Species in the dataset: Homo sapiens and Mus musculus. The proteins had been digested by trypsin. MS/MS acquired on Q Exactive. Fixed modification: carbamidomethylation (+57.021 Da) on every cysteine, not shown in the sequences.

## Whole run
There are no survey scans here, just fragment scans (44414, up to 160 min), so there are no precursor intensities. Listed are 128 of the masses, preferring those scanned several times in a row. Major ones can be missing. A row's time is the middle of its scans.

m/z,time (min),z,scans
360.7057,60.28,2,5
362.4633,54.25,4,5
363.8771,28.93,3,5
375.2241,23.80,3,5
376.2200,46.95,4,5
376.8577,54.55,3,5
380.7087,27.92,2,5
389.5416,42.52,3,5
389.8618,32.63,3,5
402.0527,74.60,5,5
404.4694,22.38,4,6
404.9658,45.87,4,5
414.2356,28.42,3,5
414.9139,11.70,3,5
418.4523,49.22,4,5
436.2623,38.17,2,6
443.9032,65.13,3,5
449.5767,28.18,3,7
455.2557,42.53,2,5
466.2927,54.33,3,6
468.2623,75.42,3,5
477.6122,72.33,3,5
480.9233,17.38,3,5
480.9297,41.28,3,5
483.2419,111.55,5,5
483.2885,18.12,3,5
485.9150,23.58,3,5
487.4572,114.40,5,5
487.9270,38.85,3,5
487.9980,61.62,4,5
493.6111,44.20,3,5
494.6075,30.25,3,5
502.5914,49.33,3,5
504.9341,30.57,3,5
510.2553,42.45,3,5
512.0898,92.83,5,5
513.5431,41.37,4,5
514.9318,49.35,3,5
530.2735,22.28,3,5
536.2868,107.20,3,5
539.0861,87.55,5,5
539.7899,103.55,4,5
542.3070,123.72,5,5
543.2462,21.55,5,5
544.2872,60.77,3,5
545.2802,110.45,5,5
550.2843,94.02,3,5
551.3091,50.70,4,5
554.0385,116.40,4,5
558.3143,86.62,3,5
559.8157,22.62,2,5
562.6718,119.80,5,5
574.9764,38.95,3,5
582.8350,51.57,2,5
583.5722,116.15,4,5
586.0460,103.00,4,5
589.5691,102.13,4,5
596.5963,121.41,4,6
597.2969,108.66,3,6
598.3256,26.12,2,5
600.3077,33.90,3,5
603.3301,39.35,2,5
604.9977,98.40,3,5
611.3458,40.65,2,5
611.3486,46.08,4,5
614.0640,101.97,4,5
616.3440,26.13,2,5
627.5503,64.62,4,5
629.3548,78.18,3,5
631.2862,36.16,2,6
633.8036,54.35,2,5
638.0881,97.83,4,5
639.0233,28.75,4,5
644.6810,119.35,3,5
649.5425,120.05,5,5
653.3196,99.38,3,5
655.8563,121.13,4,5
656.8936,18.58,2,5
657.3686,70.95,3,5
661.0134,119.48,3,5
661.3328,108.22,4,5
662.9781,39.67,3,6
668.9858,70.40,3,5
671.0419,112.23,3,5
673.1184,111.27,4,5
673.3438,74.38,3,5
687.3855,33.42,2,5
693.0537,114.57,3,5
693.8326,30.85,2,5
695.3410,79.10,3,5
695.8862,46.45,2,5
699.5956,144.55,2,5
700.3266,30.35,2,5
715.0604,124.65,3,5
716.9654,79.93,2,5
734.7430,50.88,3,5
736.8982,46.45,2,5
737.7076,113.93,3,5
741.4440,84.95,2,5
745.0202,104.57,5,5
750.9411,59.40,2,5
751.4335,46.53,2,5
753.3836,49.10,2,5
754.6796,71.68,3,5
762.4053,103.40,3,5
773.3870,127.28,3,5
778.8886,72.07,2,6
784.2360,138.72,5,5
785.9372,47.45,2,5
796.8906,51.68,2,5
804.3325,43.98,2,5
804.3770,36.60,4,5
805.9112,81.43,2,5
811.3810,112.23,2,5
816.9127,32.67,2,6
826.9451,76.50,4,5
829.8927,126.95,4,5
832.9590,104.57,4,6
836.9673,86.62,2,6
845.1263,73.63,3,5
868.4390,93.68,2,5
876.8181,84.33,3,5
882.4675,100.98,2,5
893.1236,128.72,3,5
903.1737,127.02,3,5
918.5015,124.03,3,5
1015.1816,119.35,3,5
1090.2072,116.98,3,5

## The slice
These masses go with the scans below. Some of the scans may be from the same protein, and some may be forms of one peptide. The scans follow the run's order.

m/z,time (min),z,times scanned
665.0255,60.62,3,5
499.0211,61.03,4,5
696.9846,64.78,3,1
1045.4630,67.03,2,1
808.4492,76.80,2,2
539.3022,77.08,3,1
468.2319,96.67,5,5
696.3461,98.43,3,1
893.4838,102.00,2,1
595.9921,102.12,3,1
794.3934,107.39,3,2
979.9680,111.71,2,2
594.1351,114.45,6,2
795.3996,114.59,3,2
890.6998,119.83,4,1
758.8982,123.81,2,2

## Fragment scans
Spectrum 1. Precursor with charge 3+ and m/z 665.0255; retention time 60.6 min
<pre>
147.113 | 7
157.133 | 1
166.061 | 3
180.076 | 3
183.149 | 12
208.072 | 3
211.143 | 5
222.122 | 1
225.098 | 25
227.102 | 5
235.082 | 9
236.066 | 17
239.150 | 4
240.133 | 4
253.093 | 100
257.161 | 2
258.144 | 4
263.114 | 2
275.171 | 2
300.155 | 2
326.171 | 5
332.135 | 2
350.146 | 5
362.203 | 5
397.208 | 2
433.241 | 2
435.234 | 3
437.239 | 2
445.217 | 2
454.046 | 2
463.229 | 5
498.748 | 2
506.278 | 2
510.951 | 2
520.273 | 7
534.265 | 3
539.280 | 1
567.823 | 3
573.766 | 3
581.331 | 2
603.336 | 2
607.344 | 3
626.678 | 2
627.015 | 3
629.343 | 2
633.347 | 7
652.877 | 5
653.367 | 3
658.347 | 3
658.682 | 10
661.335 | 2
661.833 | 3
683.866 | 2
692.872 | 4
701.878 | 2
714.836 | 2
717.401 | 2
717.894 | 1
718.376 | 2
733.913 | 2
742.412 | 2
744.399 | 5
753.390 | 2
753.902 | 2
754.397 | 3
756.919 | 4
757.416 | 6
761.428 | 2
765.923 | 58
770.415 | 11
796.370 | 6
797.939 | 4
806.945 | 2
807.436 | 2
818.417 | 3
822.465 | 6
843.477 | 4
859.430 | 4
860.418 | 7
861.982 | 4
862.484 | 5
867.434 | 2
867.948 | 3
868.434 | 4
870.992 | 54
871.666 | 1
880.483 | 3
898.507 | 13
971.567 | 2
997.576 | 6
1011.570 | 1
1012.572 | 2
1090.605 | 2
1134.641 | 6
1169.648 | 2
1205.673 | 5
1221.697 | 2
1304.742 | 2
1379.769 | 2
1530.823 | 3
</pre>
Ion assignments: 147.113 y1 +K; 275.171 y2 +Q; 362.203 y3 +S; 433.241 y4 +A; 520.273 y5 +S; 770.415 y7 +HL; 898.507 y8 +K; 997.576 y9 +V; 1134.641 y10 +H; 567.823 y10^2; 1205.673 y11 +A; 603.336 y11^2; 1304.742 y12 +V; 652.877 y12^2; 717.401 y13^2 +E; 1530.823 y14 +P; 765.923 y14^2; 822.465 y15^2 +L; 870.992 y16^2 +P; 626.678 y17^3 +H; 253.093 b2 +DH; 350.146 b3 +P; 463.229 b4 +L; 859.430 b8; 498.748 b9^2 +H; 257.161 y2-H2O; 258.144 y2-NH3; 753.390 y7-NH3; 756.919 y14-H2O^2; 757.416 y14-NH3^2; 861.982 y16-H2O^2; 862.484 y16-NH3^2; 235.082 b2-H2O; 332.135 b3-H2O; 445.217 b4-H2O; 539.280 b10-H2O^2; 807.436 b15-H2O^2; 225.098 a2; 435.234 a4; 183.149 PL-CO internal; 211.143 PL internal; 227.102 PE internal; 300.155 EVA internal; 326.171 PEV internal; 397.208 PEVA internal; 437.239 PLPE internal; 534.265 PEVAH internal; 607.344 PLPEVA internal; 627.015 y17^3+i
Putative peptide: DHPLPEVAHVKHLSASQK
ID confidence: 0.99
Protein: Cytochrome c oxidase subunit 4 isoform 1, mitochondrial (COX4I1, P13073)

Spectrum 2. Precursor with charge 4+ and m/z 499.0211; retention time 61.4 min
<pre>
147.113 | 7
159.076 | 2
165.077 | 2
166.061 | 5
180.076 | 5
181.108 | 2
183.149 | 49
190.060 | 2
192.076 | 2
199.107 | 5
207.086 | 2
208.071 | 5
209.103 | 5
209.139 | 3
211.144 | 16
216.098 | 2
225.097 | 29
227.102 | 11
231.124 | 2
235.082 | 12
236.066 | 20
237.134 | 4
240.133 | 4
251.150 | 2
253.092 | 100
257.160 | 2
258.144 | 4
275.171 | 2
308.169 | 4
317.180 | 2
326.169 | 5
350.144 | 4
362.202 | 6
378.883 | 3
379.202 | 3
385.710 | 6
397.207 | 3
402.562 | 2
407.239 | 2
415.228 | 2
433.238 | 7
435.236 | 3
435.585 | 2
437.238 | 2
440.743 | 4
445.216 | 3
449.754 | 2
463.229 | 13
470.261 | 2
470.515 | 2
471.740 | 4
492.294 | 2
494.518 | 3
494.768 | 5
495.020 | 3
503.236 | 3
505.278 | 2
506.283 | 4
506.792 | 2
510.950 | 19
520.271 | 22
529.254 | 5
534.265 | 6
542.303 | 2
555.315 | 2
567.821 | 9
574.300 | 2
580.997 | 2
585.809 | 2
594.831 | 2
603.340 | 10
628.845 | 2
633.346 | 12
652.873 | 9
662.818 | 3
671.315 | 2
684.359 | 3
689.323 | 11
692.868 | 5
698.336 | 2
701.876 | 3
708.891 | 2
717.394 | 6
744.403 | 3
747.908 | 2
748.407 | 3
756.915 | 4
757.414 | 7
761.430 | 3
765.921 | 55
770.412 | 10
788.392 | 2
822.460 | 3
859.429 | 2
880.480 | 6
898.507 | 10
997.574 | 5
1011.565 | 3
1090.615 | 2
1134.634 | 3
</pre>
Same neutral mass as scan 1, in a different charge state. The peaks in common include that scan's y9, y10, y10^2, y11^2, y12^2, y13^2, y14^2 and y15^2.
Ion assignments: 147.113 y1 +K; 275.171 y2 +Q; 362.202 y3 +S; 433.238 y4 +A; 520.271 y5 +S; 317.180 y6^2 +L; 770.412 y7 +H; 385.710 y7^2; 898.507 y8 +K; 449.754 y8^2; 997.574 y9 +V; 1134.634 y10 +H; 567.821 y10^2; 378.883 y10^3; 603.340 y11^2 +A; 402.562 y11^3; 652.873 y12^2 +V; 435.585 y12^3; 717.394 y13^2 +E; 765.921 y14^2 +P; 510.950 y14^3; 822.460 y15^2 +L; 580.997 y16^3 +P; 470.261 y17^4 +H; 253.092 b2 +DH; 350.144 b3 +P; 463.229 b4 +L; 689.323 b6 +PE; 788.392 b7 +V; 859.429 b8 +A; 257.160 y2-H2O; 258.144 y2-NH3; 415.228 y4-H2O; 594.831 y11-NH3^2; 756.915 y14-H2O^2; 757.414 y14-NH3^2; 235.082 b2-H2O; 445.216 b4-H2O; 671.315 b6-H2O; 225.097 a2; 435.236 a4; 494.518 p-H2O^4; 494.768 p-NH3^4; 159.076 SA internal; 181.108 AH-CO internal; 183.149 PL-CO internal; 199.107 PE-CO internal; 209.103 AH internal; 209.139 HV-CO internal; 211.144 PL internal; 216.098 SQ internal; 227.102 PE internal; 237.134 HV internal; 251.150 HL internal; 308.169 VAH internal; 326.169 PEV internal; 397.207 PEVA internal; 407.239 VAHV internal; 437.238 PLPE internal; 534.265 PEVAH internal; 470.515 y17^4+i; 495.020 p-NH3^4+i
Putative peptide: DHPLPEVAHVKHLSASQK
ID confidence: 0.99
Protein: Cytochrome c oxidase subunit 4 isoform 1, mitochondrial (COX4I1, P13073)

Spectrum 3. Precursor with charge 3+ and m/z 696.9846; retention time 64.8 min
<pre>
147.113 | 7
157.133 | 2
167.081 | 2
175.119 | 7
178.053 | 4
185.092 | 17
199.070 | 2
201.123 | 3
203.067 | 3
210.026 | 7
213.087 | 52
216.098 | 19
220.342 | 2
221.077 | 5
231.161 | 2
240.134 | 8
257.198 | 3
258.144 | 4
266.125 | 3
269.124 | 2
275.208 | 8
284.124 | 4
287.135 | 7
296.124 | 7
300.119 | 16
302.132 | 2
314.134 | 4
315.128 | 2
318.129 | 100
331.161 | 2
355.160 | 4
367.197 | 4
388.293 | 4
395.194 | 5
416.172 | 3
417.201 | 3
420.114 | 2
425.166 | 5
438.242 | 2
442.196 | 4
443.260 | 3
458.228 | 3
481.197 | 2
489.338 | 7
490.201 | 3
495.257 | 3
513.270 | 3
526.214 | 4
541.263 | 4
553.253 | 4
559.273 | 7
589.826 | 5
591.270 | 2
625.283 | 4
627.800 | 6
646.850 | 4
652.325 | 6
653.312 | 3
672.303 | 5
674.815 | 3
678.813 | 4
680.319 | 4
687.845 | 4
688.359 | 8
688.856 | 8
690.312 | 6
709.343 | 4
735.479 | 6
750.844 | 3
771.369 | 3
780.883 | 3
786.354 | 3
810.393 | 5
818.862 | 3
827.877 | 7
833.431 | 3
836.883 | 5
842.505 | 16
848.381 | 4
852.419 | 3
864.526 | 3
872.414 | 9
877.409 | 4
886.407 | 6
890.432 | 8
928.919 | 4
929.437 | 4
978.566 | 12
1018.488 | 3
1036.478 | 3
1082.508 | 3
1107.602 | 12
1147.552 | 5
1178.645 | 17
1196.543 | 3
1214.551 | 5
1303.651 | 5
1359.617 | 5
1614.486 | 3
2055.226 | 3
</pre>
Ion assignments: 221.077 y2 +DS; 318.129 y3 +P; 417.201 y4 +V; 258.144 b2 +EK; 559.273 b5 +DSV; 690.312 b6 +M; 848.381 b8 +SA; 1147.552 b11 +NGK; 1359.617 b13 +PD; 680.319 b13^2; 786.354 b15^2 +PD; 836.883 b16^2 +T; 886.407 b17^2 +V; 203.067 y2-H2O; 300.119 y3-H2O; 240.134 b2-H2O; 355.160 b3-H2O; 442.196 b4-H2O; 541.263 b5-H2O; 672.303 b6-H2O; 827.877 b16-H2O^2; 877.409 b17-H2O^2; 296.124 PDT-H2O internal; 314.134 PDT internal; 331.161 KDS internal; 425.166 PDPD internal; 526.214 PDPDT internal; 625.283 PDPDTV internal
Putative peptide: EKDSVMSANGKPDPDTVPDS
ID confidence: 0.99
Protein: Large ribosomal subunit protein uL10m (MRPL10, Q7Z7H8)
Probable co-eluting peptide: TNAENEFVTIKK, charge 2, m/z 697.37; its peaks: 147.113 y1; 216.098 b2; 275.208 y2; 287.135 b3; 388.293 y3; 489.338 y4; 735.479 y6; 978.566 y8; 1107.602 y9; 1178.645 y10

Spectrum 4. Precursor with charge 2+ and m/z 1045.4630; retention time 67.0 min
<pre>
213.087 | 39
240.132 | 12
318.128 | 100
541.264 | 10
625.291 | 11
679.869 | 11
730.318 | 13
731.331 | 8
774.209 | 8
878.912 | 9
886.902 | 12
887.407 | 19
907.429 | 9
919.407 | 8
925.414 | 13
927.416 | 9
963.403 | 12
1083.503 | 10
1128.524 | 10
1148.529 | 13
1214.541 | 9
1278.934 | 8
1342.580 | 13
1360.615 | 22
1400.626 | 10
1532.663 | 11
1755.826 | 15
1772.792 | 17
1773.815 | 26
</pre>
Compared with scan 3, the neutral mass is about 0.98 Da heavier. Recurring here: scan 3's y3. Shifted by that mass, divided by the ion's charge: that scan's b11 to 1148.529, b13 to 1360.615, b17^2 to 886.902.
Ion assignments: 318.128 y3 +PDS; 730.318 y7; 1400.626 y14; 963.403 b9; 1148.529 b11 +GK; 1360.615 b13 +PD; 1772.792 b17; 886.902 b17^2; 240.132 b2-H2O; 541.264 b5-H2O; 1342.580 b13-H2O; 213.087 PD internal; 887.407 b17^2+i
Putative peptide: EKDSVMSAN(deam)GKPDPDTVPDS
ID confidence: 0.85
Protein: Large ribosomal subunit protein uL10m (MRPL10, Q7Z7H8)

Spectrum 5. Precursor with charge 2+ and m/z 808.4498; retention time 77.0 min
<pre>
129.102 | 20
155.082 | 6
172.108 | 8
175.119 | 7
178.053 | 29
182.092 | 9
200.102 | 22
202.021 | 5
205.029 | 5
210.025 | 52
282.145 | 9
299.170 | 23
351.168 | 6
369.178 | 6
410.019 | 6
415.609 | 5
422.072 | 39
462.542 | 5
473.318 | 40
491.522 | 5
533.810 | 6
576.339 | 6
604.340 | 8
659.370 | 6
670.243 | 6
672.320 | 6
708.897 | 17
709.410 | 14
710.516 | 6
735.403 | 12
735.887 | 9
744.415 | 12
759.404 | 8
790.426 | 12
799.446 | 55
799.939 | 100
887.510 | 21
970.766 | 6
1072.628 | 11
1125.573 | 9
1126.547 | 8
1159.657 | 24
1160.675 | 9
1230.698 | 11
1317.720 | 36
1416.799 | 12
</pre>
Ion assignments: 473.318 y4; 887.510 y7 +WLD; 1072.628 y9 +GK; 1159.657 y10 +S; 1230.698 y11 +A; 1317.720 y12 +S; 659.370 y12^2; 1416.799 y13 +V; 708.897 y13^2; 744.415 y14^2 +A; 200.102 b2 +QA; 299.170 b3 +V; 735.403 b14^2; 129.102 y1-H2O; 182.092 b2-H2O; 282.145 b3-NH3; 369.178 b4-NH3; 1125.573 b11-H2O; 1126.547 b11-NH3; 172.108 a2; 799.446 p-H2O^2; 799.939 p-NH3^2
Putative peptide: QAVSASGKWLDGIRK
ID confidence: 0.99
Protein: Cytochrome b-c1 complex subunit 7 (UQCRB, P14927)

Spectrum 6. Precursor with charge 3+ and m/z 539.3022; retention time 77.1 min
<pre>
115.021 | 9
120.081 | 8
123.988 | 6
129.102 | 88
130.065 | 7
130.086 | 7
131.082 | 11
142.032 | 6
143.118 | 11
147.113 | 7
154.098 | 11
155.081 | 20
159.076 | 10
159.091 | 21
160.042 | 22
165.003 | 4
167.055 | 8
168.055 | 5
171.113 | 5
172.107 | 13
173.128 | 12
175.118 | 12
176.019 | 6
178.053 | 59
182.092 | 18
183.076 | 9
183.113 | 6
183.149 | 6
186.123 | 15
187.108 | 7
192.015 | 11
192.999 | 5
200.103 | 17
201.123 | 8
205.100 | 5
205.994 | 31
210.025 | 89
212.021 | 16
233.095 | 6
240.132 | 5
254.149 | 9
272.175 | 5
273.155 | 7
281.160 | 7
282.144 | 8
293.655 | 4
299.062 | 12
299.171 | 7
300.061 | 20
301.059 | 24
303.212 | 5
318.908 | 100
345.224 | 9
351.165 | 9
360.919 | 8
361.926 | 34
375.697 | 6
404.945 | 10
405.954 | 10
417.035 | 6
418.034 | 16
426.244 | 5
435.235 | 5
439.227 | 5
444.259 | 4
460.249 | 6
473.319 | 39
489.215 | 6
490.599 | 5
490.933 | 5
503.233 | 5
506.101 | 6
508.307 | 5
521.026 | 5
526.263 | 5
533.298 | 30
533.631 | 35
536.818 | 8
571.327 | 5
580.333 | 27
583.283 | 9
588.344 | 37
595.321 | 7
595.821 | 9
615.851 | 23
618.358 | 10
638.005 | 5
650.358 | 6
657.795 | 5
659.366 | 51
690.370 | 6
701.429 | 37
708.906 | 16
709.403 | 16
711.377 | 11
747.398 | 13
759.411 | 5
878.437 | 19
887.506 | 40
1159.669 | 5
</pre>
The same neutral mass as scan 5, in a different charge state and at about the same time. Shared peaks include that scan's b2, b3, y4, y7, y10, y12^2 and y13^2.
Ion assignments: 147.113 y1 +K; 303.212 y2 +R; 473.319 y4 +GI; 588.344 y5 +D; 701.429 y6 +L; 887.506 y7 +W; 444.259 y7^2; 508.307 y8^2 +K; 536.818 y9^2 +G; 1159.669 y10 +S; 580.333 y10^2; 615.851 y11^2 +A; 659.366 y12^2 +S; 708.906 y13^2 +V; 200.103 b2 +QA; 299.171 b3 +V; 129.102 y1-H2O; 130.086 y1-NH3; 650.358 y12-H2O^2; 182.092 b2-H2O; 183.076 b2-NH3; 281.160 b3-H2O; 282.144 b3-NH3; 439.227 b5-H2O; 526.263 b6-H2O; 583.283 b7-H2O; 711.377 b8-H2O; 172.107 a2; 533.298 p-H2O^3; 533.631 p-NH3^3; 273.155 SGK internal; 159.091 Imm-W; 709.403 y13^2+i
Putative peptide: QAVSASGKWLDGIRK
ID confidence: 0.99
Protein: Cytochrome b-c1 complex subunit 7 (UQCRB, P14927)

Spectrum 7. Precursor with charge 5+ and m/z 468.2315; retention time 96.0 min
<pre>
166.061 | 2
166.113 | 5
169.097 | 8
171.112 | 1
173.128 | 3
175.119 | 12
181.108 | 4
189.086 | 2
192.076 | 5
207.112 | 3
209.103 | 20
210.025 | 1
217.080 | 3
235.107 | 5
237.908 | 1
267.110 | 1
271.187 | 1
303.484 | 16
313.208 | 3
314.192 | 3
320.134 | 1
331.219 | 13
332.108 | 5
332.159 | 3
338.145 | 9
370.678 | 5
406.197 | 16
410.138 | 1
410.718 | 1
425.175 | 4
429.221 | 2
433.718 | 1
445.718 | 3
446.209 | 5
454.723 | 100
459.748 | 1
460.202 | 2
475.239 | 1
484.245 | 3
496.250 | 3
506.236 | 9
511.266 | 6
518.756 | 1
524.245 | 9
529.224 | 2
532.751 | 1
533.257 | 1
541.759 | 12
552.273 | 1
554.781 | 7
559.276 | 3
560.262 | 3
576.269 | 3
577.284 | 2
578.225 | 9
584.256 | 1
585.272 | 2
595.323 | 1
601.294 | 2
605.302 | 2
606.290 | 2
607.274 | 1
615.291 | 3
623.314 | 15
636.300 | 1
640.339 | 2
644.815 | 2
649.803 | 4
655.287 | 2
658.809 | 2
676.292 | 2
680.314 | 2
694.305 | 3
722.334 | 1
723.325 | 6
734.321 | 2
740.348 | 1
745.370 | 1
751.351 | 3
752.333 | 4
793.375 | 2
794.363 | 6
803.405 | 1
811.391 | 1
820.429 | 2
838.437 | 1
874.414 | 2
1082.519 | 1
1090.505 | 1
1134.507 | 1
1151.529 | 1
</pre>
Ion assignments: 175.119 y1 +R; 331.219 y2 +R; 166.113 y2^2; 577.284 y4 +MD; 740.348 y5 +Y; 370.678 y5^2; 811.391 y6 +A; 406.197 y6^2; 454.723 y7^2 +P; 303.484 y7^3; 511.266 y8^2 +L; 554.781 y9^2 +S; 605.302 y15^3; 209.103 b2 +AH; 338.145 b3 +E; 425.175 b4 +S; 524.245 b5 +V; 623.314 b6 +V; 838.437 b8 +KS; 484.245 b9^2 +E; 1082.519 b10 +D; 541.759 b10^2; 615.291 b11^2 +F; 658.809 b12^2 +S; 313.208 y2-H2O; 314.192 y2-NH3; 429.221 y3-NH3; 559.276 y4-H2O; 560.262 y4-NH3; 722.334 y5-H2O; 723.325 y5-NH3; 793.375 y6-H2O; 794.363 y6-NH3; 445.718 y7-H2O^2; 446.209 y7-NH3^2; 320.134 b3-H2O; 506.236 b5-H2O; 820.429 b8-H2O; 410.718 b8-H2O^2; 475.239 b9-H2O^2; 532.751 b10-H2O^2; 606.290 b11-H2O^2; 649.803 b12-H2O^2; 181.108 a2; 496.250 a5; 595.323 a6; 169.097 PA internal; 189.086 ES-CO internal; 207.112 FS-CO internal; 217.080 ES internal; 235.107 FS internal; 267.110 HE internal; 332.108 SED internal; 332.159 PAY internal; 410.138 YMD internal; 460.202 KSED internal; 578.225 PAYMD internal; 533.257 b10-H2O^2+i
Putative peptide: AHESVVKSEDFSLPAYMDRR
ID confidence: 0.99
Protein: Cytochrome c oxidase subunit 4 isoform 1, mitochondrial (COX4I1, P13073)

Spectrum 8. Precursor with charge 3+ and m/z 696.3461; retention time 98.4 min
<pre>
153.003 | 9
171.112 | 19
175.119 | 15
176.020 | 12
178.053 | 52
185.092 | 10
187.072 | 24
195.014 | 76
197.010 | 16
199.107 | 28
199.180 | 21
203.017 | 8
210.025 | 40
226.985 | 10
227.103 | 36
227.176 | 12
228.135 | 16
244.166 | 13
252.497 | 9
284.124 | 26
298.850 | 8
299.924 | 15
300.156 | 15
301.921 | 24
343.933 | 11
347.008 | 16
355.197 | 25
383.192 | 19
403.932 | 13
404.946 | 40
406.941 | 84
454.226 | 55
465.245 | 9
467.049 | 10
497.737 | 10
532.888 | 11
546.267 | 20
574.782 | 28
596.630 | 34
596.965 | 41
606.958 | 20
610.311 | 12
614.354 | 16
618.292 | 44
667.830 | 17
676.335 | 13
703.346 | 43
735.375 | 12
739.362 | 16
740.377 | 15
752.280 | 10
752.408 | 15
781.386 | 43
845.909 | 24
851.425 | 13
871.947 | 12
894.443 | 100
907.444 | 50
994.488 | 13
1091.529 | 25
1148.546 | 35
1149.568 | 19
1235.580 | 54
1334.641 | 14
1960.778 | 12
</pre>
Ion assignments: 610.311 y4; 739.362 y5 +E; 907.444 y7 +PA; 454.226 y7^2; 994.488 y8 +S; 497.737 y8^2; 1091.529 y9 +P; 546.267 y9^2; 1148.546 y10 +G; 574.782 y10^2; 1235.580 y11 +S; 618.292 y11^2; 1334.641 y12 +V; 667.830 y12^2; 703.346 y13^2 +A; 781.386 y15^2 +GV; 845.909 y16^2 +E; 894.443 y17^2 +P; 596.630 y17^3; 187.072 b2 +AD; 300.156 b3 +L; 735.375 b8-H2O; 171.112 VA internal; 185.092 PS internal; 199.107 PE-CO internal; 227.103 PE internal; 228.135 GVA internal; 284.124 PEG internal; 383.192 PEGV internal; 596.965 y17^3+i
Putative peptide: ADLPEGVAVSGPSPAEFCRK
ID confidence: 0.99
Protein: Mitochondrial Rho GTPase 2 (RHOT2, Q8IXI1)

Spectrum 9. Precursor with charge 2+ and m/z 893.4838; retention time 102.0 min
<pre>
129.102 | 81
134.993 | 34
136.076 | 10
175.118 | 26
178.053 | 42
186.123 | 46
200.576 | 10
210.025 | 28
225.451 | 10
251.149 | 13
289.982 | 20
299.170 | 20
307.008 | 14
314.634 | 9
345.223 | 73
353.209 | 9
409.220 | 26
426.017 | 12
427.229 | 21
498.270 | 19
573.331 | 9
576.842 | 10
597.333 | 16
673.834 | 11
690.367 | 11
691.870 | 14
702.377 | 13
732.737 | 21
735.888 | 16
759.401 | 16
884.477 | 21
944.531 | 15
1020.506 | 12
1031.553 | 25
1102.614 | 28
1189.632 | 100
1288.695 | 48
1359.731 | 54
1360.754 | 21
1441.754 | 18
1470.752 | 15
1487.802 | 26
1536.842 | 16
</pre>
Ion assignments: 175.118 y1 +R; 345.223 y3 +GI; 573.331 y5 +LD; 759.401 y6 +W; 944.531 y8 +GK; 1031.553 y9 +S; 1102.614 y10 +A; 1189.632 y11 +S; 1288.695 y12 +V; 1359.731 y13 +A; 1487.802 y14 +Q; 299.170 b3 +(ac)-AGK; 427.229 b4 +Q; 498.270 b5 +A; 597.333 b6 +V; 1441.754 b14; 1470.752 y14-NH3; 735.888 y14-NH3^2; 409.220 b4-H2O; 884.477 p-H2O^2; 186.123 GK internal
Putative peptide: (ac)-AGKQAVSASGKWLDGIR
ID confidence: 0.85
Protein: Cytochrome b-c1 complex subunit 7 (UQCRB, P14927)

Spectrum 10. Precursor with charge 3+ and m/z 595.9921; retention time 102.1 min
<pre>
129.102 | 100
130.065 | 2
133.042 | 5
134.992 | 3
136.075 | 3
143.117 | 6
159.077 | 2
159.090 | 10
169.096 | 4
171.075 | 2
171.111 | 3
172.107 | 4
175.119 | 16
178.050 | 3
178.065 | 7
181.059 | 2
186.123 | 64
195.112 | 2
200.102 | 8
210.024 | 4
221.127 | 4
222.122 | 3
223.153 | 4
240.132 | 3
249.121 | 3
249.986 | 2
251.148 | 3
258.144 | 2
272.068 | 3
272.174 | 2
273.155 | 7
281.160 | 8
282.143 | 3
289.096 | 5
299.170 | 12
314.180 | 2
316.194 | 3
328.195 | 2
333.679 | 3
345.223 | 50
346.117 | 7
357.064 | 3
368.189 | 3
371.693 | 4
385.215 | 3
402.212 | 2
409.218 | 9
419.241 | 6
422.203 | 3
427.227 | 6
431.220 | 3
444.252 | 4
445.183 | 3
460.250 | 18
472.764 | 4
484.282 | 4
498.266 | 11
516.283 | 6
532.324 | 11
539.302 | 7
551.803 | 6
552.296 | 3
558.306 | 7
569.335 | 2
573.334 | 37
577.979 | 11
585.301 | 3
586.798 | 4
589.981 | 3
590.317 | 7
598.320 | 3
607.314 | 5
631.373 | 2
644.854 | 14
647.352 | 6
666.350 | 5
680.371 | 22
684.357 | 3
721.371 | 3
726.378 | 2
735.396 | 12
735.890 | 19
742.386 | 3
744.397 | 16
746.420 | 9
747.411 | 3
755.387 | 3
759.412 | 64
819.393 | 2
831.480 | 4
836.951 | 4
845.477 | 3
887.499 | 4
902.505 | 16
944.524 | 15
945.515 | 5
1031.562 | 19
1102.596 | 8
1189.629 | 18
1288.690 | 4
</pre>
The same neutral mass as scan 9, in a different charge state and at about the same time. Shared peaks include scan 9's y3, y5, y6, y8, y9, y10, y11 and y12.
Ion assignments: 175.119 y1 +R; 345.223 y3 +GI; 460.250 y4 +D; 573.334 y5 +L; 759.412 y6 +W; 887.499 y7 +K; 444.252 y7^2; 944.524 y8 +G; 472.764 y8^2; 1031.562 y9 +S; 516.283 y9^2; 1102.596 y10 +A; 551.803 y10^2; 1189.629 y11 +S; 1288.690 y12 +V; 644.854 y12^2; 680.371 y13^2 +A; 744.397 y14^2 +Q; 539.302 y15^3 +K; 836.951 y16^2 +G; 558.306 y16^3; 171.075 b2 +(ac)-AG; 299.170 b3 +K; 427.227 b4 +Q; 498.266 b5 +A; 684.357 b7 +VS; 755.387 b8 +A; 607.314 b12^2; 721.371 b14^2 +LD; 328.195 y3-NH3; 742.386 y6-NH3; 371.693 y6-NH3^2; 586.798 y11-NH3^2; 735.396 y14-H2O^2; 735.890 y14-NH3^2; 281.160 b3-H2O; 282.143 b3-NH3; 409.218 b4-H2O; 666.350 b7-H2O; 333.679 b7-H2O^2; 598.320 b12-H2O^2; 589.981 p-H2O^3; 590.317 p-NH3^3; 143.117 AV-CO internal; 159.077 SA internal; 171.111 AV internal; 172.107 QA-CO internal; 186.123 GK internal; 200.102 QA internal; 240.132 AVS-H2O internal; 258.144 AVS internal; 273.155 SGK internal; 314.180 GKQ internal; 385.215 GKQA internal; 159.090 Imm-W
Putative peptide: (ac)-AGKQAVSASGKWLDGIR
ID confidence: 0.98
Protein: Cytochrome b-c1 complex subunit 7 (UQCRB, P14927)

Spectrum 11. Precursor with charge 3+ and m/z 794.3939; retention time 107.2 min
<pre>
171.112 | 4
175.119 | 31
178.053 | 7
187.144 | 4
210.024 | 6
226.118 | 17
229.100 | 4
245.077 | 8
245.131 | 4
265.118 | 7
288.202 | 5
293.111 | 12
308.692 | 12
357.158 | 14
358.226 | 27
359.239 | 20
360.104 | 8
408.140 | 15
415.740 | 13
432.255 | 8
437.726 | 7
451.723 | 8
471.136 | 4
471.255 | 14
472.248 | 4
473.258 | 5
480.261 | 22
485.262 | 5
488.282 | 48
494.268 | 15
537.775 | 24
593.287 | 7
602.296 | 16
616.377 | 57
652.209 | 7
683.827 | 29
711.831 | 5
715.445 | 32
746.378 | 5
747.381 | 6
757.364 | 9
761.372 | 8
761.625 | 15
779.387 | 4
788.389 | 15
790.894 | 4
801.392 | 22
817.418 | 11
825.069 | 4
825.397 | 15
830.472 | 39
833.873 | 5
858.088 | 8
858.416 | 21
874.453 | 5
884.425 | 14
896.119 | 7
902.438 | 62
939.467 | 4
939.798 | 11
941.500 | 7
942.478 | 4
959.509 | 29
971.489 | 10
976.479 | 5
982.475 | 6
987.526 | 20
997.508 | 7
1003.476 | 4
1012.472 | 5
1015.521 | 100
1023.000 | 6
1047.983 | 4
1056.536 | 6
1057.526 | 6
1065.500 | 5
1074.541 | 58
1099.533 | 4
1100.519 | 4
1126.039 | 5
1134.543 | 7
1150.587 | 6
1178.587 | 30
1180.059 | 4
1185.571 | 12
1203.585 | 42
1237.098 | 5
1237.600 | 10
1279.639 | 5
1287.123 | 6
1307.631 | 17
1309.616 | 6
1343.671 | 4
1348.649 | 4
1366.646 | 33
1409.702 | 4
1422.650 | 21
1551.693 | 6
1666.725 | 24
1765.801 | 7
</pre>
Ion assignments: 175.119 y1 +R; 288.202 y2 +I; 359.239 y3 +A; 488.282 y4 +E; 616.377 y5 +K; 308.692 y5^2; 715.445 y6 +V; 358.226 y6^2; 830.472 y7 +D; 415.740 y7^2; 959.509 y8 +E; 480.261 y8^2; 1074.541 y9 +D; 537.775 y9^2; 1203.585 y10 +E; 602.296 y10^2; 1366.646 y11 +Y; 683.827 y11^2; 790.894 y13^2 +TI; 1134.543 y19^2; 171.112 b2 +LG; 801.392 b7; 902.438 b8 +T; 451.723 b8^2; 1015.521 b9 +I; 1178.587 b10 +Y; 1307.631 b11 +E; 1422.650 b12 +D; 711.831 b12^2; 1551.693 b13 +E; 1666.725 b14 +D; 833.873 b14^2; 1765.801 b15 +V; 471.255 y4-NH3; 941.500 y8-H2O; 1056.536 y9-H2O; 1185.571 y10-H2O; 593.287 y10-H2O^2; 1126.039 y19-NH3^2; 884.425 b8-H2O; 997.508 b9-H2O; 987.526 a9; 1150.587 a10; 1279.639 a11; 788.389 p-H2O^3; 245.077 ED internal; 245.131 LM internal; 265.118 YE-CO internal; 293.111 YE internal; 360.104 DED internal; 408.140 YED internal
Putative peptide: LGLMRDDTIYEDEDVKEAIR
ID confidence: 0.99
Protein: Cytochrome b-c1 complex subunit 7 (UQCRB, P14927)
Probable co-eluting peptide: MPQMIVNWQQQQRENWEKAQADKER, charge 4, m/z 793.64; its peaks: 229.100 b2; 357.158 b3; 432.255 y3; 746.378 y6; 817.418 y7

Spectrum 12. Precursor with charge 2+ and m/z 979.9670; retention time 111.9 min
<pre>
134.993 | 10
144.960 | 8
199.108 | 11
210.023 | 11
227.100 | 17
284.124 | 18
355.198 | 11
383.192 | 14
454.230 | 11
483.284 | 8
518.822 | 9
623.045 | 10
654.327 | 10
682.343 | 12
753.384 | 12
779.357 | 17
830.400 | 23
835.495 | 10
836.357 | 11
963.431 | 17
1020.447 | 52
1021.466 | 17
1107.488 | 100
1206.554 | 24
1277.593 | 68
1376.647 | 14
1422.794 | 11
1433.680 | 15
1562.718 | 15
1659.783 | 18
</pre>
Compared with scan 8, this peptide measures about 128.10 Da lighter. Shifted by that mass: scan 8's y7 to 779.357 (y6 here), y9 to 963.431 (y8 here), y10 to 1020.447 (y9 here), y11 to 1107.488 (y10 here), y12 to 1206.554 (y11 here).
Ion assignments: 779.357 y6; 963.431 y8 +PS; 1020.447 y9 +G; 1107.488 y10 +S; 1206.554 y11 +V; 1277.593 y12 +A; 1376.647 y13 +V; 1433.680 y14 +G; 1562.718 y15 +E; 1659.783 y16 +P; 830.400 y16^2; 682.343 b7; 753.384 b8 +A; 199.108 PE-CO internal; 227.100 PE internal; 284.124 PEG internal; 383.192 PEGV internal; 454.230 PEGVA internal
Putative peptide: ADLPEGVAVSGPSPAEFCR
ID confidence: 0.99
Protein: Mitochondrial Rho GTPase 2 (RHOT2, Q8IXI1)

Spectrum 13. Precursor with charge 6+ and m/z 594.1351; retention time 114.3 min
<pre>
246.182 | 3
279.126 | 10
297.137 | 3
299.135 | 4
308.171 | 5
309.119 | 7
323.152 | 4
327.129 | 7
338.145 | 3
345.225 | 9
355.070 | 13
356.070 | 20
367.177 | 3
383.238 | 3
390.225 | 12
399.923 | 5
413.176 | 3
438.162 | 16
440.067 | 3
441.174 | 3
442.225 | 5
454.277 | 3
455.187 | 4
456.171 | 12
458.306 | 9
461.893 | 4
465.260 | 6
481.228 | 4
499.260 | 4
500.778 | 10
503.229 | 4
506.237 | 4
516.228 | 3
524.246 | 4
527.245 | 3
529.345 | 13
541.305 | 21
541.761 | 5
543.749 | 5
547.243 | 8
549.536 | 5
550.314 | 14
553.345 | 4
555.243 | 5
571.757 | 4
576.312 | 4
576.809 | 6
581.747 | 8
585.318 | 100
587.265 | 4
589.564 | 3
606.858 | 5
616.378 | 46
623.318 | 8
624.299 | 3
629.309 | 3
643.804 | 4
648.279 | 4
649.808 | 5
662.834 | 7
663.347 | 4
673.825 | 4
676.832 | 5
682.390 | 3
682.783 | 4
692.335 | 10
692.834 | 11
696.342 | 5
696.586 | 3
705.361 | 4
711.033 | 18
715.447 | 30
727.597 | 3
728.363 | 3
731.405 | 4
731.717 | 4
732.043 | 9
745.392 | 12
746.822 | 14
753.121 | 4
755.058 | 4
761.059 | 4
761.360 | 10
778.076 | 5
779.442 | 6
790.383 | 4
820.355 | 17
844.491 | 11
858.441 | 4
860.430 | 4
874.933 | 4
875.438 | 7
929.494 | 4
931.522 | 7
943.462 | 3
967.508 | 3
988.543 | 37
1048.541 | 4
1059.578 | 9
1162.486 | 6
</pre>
Compared with scan 7, this peptide measures about 1222.65 Da heavier. Recurring here: that scan's b3, b5, b6 and b10^2. Shifted by that mass, divided by the ion's charge: scan 7's y7^3 to 711.033 (y18^3 here).
Ion assignments: 246.182 y2 +VK; 383.238 y3 +H; 454.277 y4 +A; 553.345 y5 +V; 682.390 y6 +E; 779.442 y7 +P; 390.225 y7^2; 711.033 y18^3; 338.145 b3 +AHE; 524.246 b5 +SV; 623.318 b6 +V; 541.761 b10^2; 506.237 b5-H2O; 649.808 b12-H2O^2; 790.383 b15-H2O^2
Putative peptide: AHESVVKSEDFSLPAYMDRRDHPLPEVAHVK
ID confidence: 0.90
Protein: Cytochrome c oxidase subunit 4 isoform 1, mitochondrial (COX4I1, P13073)

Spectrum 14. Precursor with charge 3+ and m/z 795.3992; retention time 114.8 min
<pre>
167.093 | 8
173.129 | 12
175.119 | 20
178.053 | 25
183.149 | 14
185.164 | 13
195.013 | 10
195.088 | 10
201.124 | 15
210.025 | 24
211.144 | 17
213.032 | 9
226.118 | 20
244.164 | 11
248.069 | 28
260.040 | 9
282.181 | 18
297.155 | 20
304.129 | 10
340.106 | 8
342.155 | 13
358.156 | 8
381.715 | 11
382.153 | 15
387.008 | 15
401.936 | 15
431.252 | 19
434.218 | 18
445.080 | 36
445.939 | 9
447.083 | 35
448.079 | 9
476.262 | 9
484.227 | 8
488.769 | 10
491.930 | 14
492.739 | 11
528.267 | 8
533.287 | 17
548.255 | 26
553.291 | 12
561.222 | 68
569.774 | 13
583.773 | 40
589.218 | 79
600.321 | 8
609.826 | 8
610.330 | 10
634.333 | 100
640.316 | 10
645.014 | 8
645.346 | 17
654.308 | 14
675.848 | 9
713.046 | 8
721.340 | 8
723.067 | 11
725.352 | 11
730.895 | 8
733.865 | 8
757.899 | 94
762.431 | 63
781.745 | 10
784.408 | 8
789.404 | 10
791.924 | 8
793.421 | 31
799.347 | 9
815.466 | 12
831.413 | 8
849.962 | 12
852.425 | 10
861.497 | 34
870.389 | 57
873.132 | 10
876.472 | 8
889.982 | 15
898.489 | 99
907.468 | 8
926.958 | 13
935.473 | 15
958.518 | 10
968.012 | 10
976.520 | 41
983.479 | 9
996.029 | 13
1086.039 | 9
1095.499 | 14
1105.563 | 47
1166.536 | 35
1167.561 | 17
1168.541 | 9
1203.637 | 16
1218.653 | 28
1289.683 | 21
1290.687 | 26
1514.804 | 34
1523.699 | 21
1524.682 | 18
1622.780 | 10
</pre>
Ion assignments: 175.119 y1 +R; 434.218 y3 +VC; 533.287 y4 +V; 634.333 y5 +T; 762.431 y6 +K; 381.715 y6^2; 861.497 y7 +V; 431.252 y7^2; 976.520 y8 +D; 488.769 y8^2; 1105.563 y9 +E; 553.291 y9^2; 1218.653 y10 +L; 609.826 y10^2; 1289.683 y11 +A; 645.346 y11^2; 1514.804 y13 +PQ; 757.899 y13^2; 793.421 y14^2 +A; 849.962 y15^2 +L; 898.489 y16^2 +P; 713.046 y19^3 +FGH; 248.069 b2 +SC; 589.218 b5 +FGH; 799.347 b7 +PL; 870.389 b8 +A; 484.227 b9^2 +P; 1095.499 b10 +Q; 548.255 b10^2; 1166.536 b11 +A; 583.773 b11^2; 640.316 b12^2 +L; 1523.699 b14 +ED; 1622.780 b15 +V; 958.518 y8-H2O; 784.408 y14-H2O^2; 889.982 y16-NH3^2; 561.222 a5; 789.404 p-H2O^3; 167.093 GH-CO internal; 173.129 TV-CO internal; 183.149 PL-CO internal; 195.088 GH internal; 201.124 TV internal; 211.144 PL internal; 226.118 PQ internal; 282.181 PLA internal; 297.155 APQ internal; 342.155 FGH internal; 654.308 PQALED internal; 610.330 y10^2+i; 1290.687 y11+i
Putative peptide: SCFGHPLAPQALEDVKTVVCR
ID confidence: 0.99
Protein: Mitochondrial Rho GTPase 2 (RHOT2, Q8IXI1)

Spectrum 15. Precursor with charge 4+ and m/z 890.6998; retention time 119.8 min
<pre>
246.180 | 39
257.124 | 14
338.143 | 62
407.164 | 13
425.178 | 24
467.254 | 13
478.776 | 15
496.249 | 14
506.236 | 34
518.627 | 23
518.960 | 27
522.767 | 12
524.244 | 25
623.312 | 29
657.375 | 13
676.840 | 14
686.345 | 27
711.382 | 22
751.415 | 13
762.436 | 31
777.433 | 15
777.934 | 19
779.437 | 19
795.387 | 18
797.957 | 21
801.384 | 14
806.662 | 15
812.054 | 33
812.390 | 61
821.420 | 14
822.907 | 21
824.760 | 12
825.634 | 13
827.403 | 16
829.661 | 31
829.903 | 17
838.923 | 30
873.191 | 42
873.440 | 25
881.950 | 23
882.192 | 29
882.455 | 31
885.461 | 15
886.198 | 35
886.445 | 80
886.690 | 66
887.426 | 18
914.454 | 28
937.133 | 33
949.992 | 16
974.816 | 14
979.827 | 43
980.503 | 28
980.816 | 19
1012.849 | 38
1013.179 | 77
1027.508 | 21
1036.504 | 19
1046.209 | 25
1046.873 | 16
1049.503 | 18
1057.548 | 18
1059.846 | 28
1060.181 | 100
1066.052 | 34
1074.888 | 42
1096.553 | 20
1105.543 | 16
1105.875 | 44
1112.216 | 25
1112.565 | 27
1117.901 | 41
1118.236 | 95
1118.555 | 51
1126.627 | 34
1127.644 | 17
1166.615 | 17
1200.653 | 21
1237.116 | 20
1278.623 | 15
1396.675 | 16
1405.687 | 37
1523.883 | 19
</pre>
The same neutral mass as scan 13, in a different charge state, but 6 min later. Shared peaks include that scan's b3, b5, b6, y2 and y7.
Ion assignments: 246.180 y2 +VK; 779.437 y7; 1126.627 y10 +HPL; 777.433 y13^2 +RRD; 518.627 y13^3; 1066.052 y18^2; 937.133 y24^3; 979.827 y25^3 +K; 1012.849 y26^3 +V; 1074.888 y28^3 +SV; 1117.901 y29^3 +E; 338.143 b3 +AHE; 425.178 b4 +S; 524.244 b5 +V; 623.312 b6 +V; 751.415 b7 +K; 812.054 b21^3; 1059.846 b28^3; 1105.543 b29^3 +H; 1057.548 y18-NH3^2; 1396.675 y24-NH3^2; 407.164 b4-H2O; 506.236 b5-H2O; 821.420 b8-NH3; 496.249 a5; 886.198 p-H2O^4; 886.445 p-NH3^4; 518.960 y13^3+i; 777.934 y13^2+i; 812.390 b21^3+i; 886.690 p-NH3^4+i; 1013.179 y26^3+i; 1060.181 b28^3+i; 1105.875 b29^3+i; 1118.236 y29^3+i
Putative peptide: AHESVVKSEDFSLPAYMDRRDHPLPEVAHVK
ID confidence: 0.90
Protein: Cytochrome c oxidase subunit 4 isoform 1, mitochondrial (COX4I1, P13073)

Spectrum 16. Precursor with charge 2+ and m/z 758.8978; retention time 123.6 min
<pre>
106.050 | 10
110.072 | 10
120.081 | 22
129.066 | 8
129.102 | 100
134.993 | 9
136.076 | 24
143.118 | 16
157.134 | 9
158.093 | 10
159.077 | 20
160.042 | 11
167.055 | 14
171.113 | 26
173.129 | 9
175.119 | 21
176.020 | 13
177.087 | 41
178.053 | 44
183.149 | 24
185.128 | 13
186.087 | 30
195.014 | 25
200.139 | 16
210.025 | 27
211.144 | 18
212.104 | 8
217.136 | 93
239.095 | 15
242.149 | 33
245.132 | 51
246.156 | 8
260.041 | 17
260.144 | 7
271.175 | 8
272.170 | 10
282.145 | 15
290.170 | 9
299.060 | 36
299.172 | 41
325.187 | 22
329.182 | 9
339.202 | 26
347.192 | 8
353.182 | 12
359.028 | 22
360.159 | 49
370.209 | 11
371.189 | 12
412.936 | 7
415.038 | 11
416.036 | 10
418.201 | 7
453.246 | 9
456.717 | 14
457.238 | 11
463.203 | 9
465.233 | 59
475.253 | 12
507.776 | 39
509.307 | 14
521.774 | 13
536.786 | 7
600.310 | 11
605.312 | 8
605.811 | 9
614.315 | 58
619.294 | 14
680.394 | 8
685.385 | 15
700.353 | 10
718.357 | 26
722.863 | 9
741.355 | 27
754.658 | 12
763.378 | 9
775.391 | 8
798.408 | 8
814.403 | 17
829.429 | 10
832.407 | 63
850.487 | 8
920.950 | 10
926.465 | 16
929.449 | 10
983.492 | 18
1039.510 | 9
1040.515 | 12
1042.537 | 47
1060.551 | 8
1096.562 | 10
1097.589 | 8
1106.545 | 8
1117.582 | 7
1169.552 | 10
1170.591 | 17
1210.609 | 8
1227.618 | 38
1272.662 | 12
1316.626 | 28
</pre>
Ion assignments: 106.050 y1 +S; 177.087 y2 +A; 290.170 y3 +L; 347.192 y4 +G; 475.253 y5 +Q; 685.385 y7 +PI; 1272.662 y12; 245.132 b2 +ML; 360.159 b3 +D; 619.294 b5 +MK; 718.357 b6 +V; 832.407 b7 +N; 929.449 b8 +P; 465.233 b8^2; 1042.537 b9 +I; 521.774 b9^2; 1170.591 b10 +Q; 1227.618 b11 +G; 614.315 b11^2; 159.077 y2-H2O; 329.182 y4-H2O; 457.238 y5-H2O; 700.353 b6-H2O; 814.403 b7-H2O; 456.717 b8-NH3^2; 1210.609 b11-NH3; 605.312 b11-H2O^2; 217.136 a2; 242.149 GLA internal; 299.172 IQG internal; 325.187 NPI internal; 339.202 PIQ internal; 370.209 QGLA internal; 453.246 NPIQ internal; 509.307 PIQGL internal; 605.811 b11-H2O^2+i
Putative peptide: MLDMKVNPIQGLAS
ID confidence: 0.99
Protein: Cytochrome c oxidase subunit 4 isoform 1, mitochondrial (COX4I1, P13073)

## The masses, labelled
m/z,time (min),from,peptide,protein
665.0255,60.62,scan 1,DHPLPEVAHVKHLSASQK,COX4I1
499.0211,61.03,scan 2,DHPLPEVAHVKHLSASQK,COX4I1
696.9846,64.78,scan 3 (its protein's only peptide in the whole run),EKDSVMSANGKPDPDTVPDS,MRPL10 (rests on one peptide)
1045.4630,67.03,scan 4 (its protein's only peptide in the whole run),EKDSVMSAN(deam)GKPDPDTVPDS,MRPL10 (rests on one peptide)
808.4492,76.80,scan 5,QAVSASGKWLDGIRK,UQCRB
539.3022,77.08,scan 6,QAVSASGKWLDGIRK,UQCRB
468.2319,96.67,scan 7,AHESVVKSEDFSLPAYMDRR,COX4I1
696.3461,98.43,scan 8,ADLPEGVAVSGPSPAEFCRK,RHOT2
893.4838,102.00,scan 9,(ac)-AGKQAVSASGKWLDGIR,UQCRB
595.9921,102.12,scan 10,(ac)-AGKQAVSASGKWLDGIR,UQCRB
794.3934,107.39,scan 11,LGLMRDDTIYEDEDVKEAIR,UQCRB
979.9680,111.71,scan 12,ADLPEGVAVSGPSPAEFCR,RHOT2
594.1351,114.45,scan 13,AHESVVKSEDFSLPAYMDRRDHPLPEVAHVK,COX4I1
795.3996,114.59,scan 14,SCFGHPLAPQALEDVKTVVCR,RHOT2
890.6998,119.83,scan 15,AHESVVKSEDFSLPAYMDRRDHPLPEVAHVK,COX4I1
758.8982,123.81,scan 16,MLDMKVNPIQGLAS,COX4I1

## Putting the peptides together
- Scans 1, 2, 7, 13, 15 and 16: 4 peptides of Cytochrome c oxidase subunit 4 isoform 1, mitochondrial (COX4I1, P13073). These scans cover residues 23-60 and 145-158 of its 169 residues.
- Scans 5, 6, 9, 10 and 11: 3 peptides of Cytochrome b-c1 complex subunit 7 (UQCRB, P14927). These scans cover residues 2-19 and 30-49 of its 111 residues.
- Scans 8, 12 and 14: 3 peptides of Mitochondrial Rho GTPase 2 (RHOT2, Q8IXI1). These scans cover residues 215-235 and 526-545 of its 618 residues.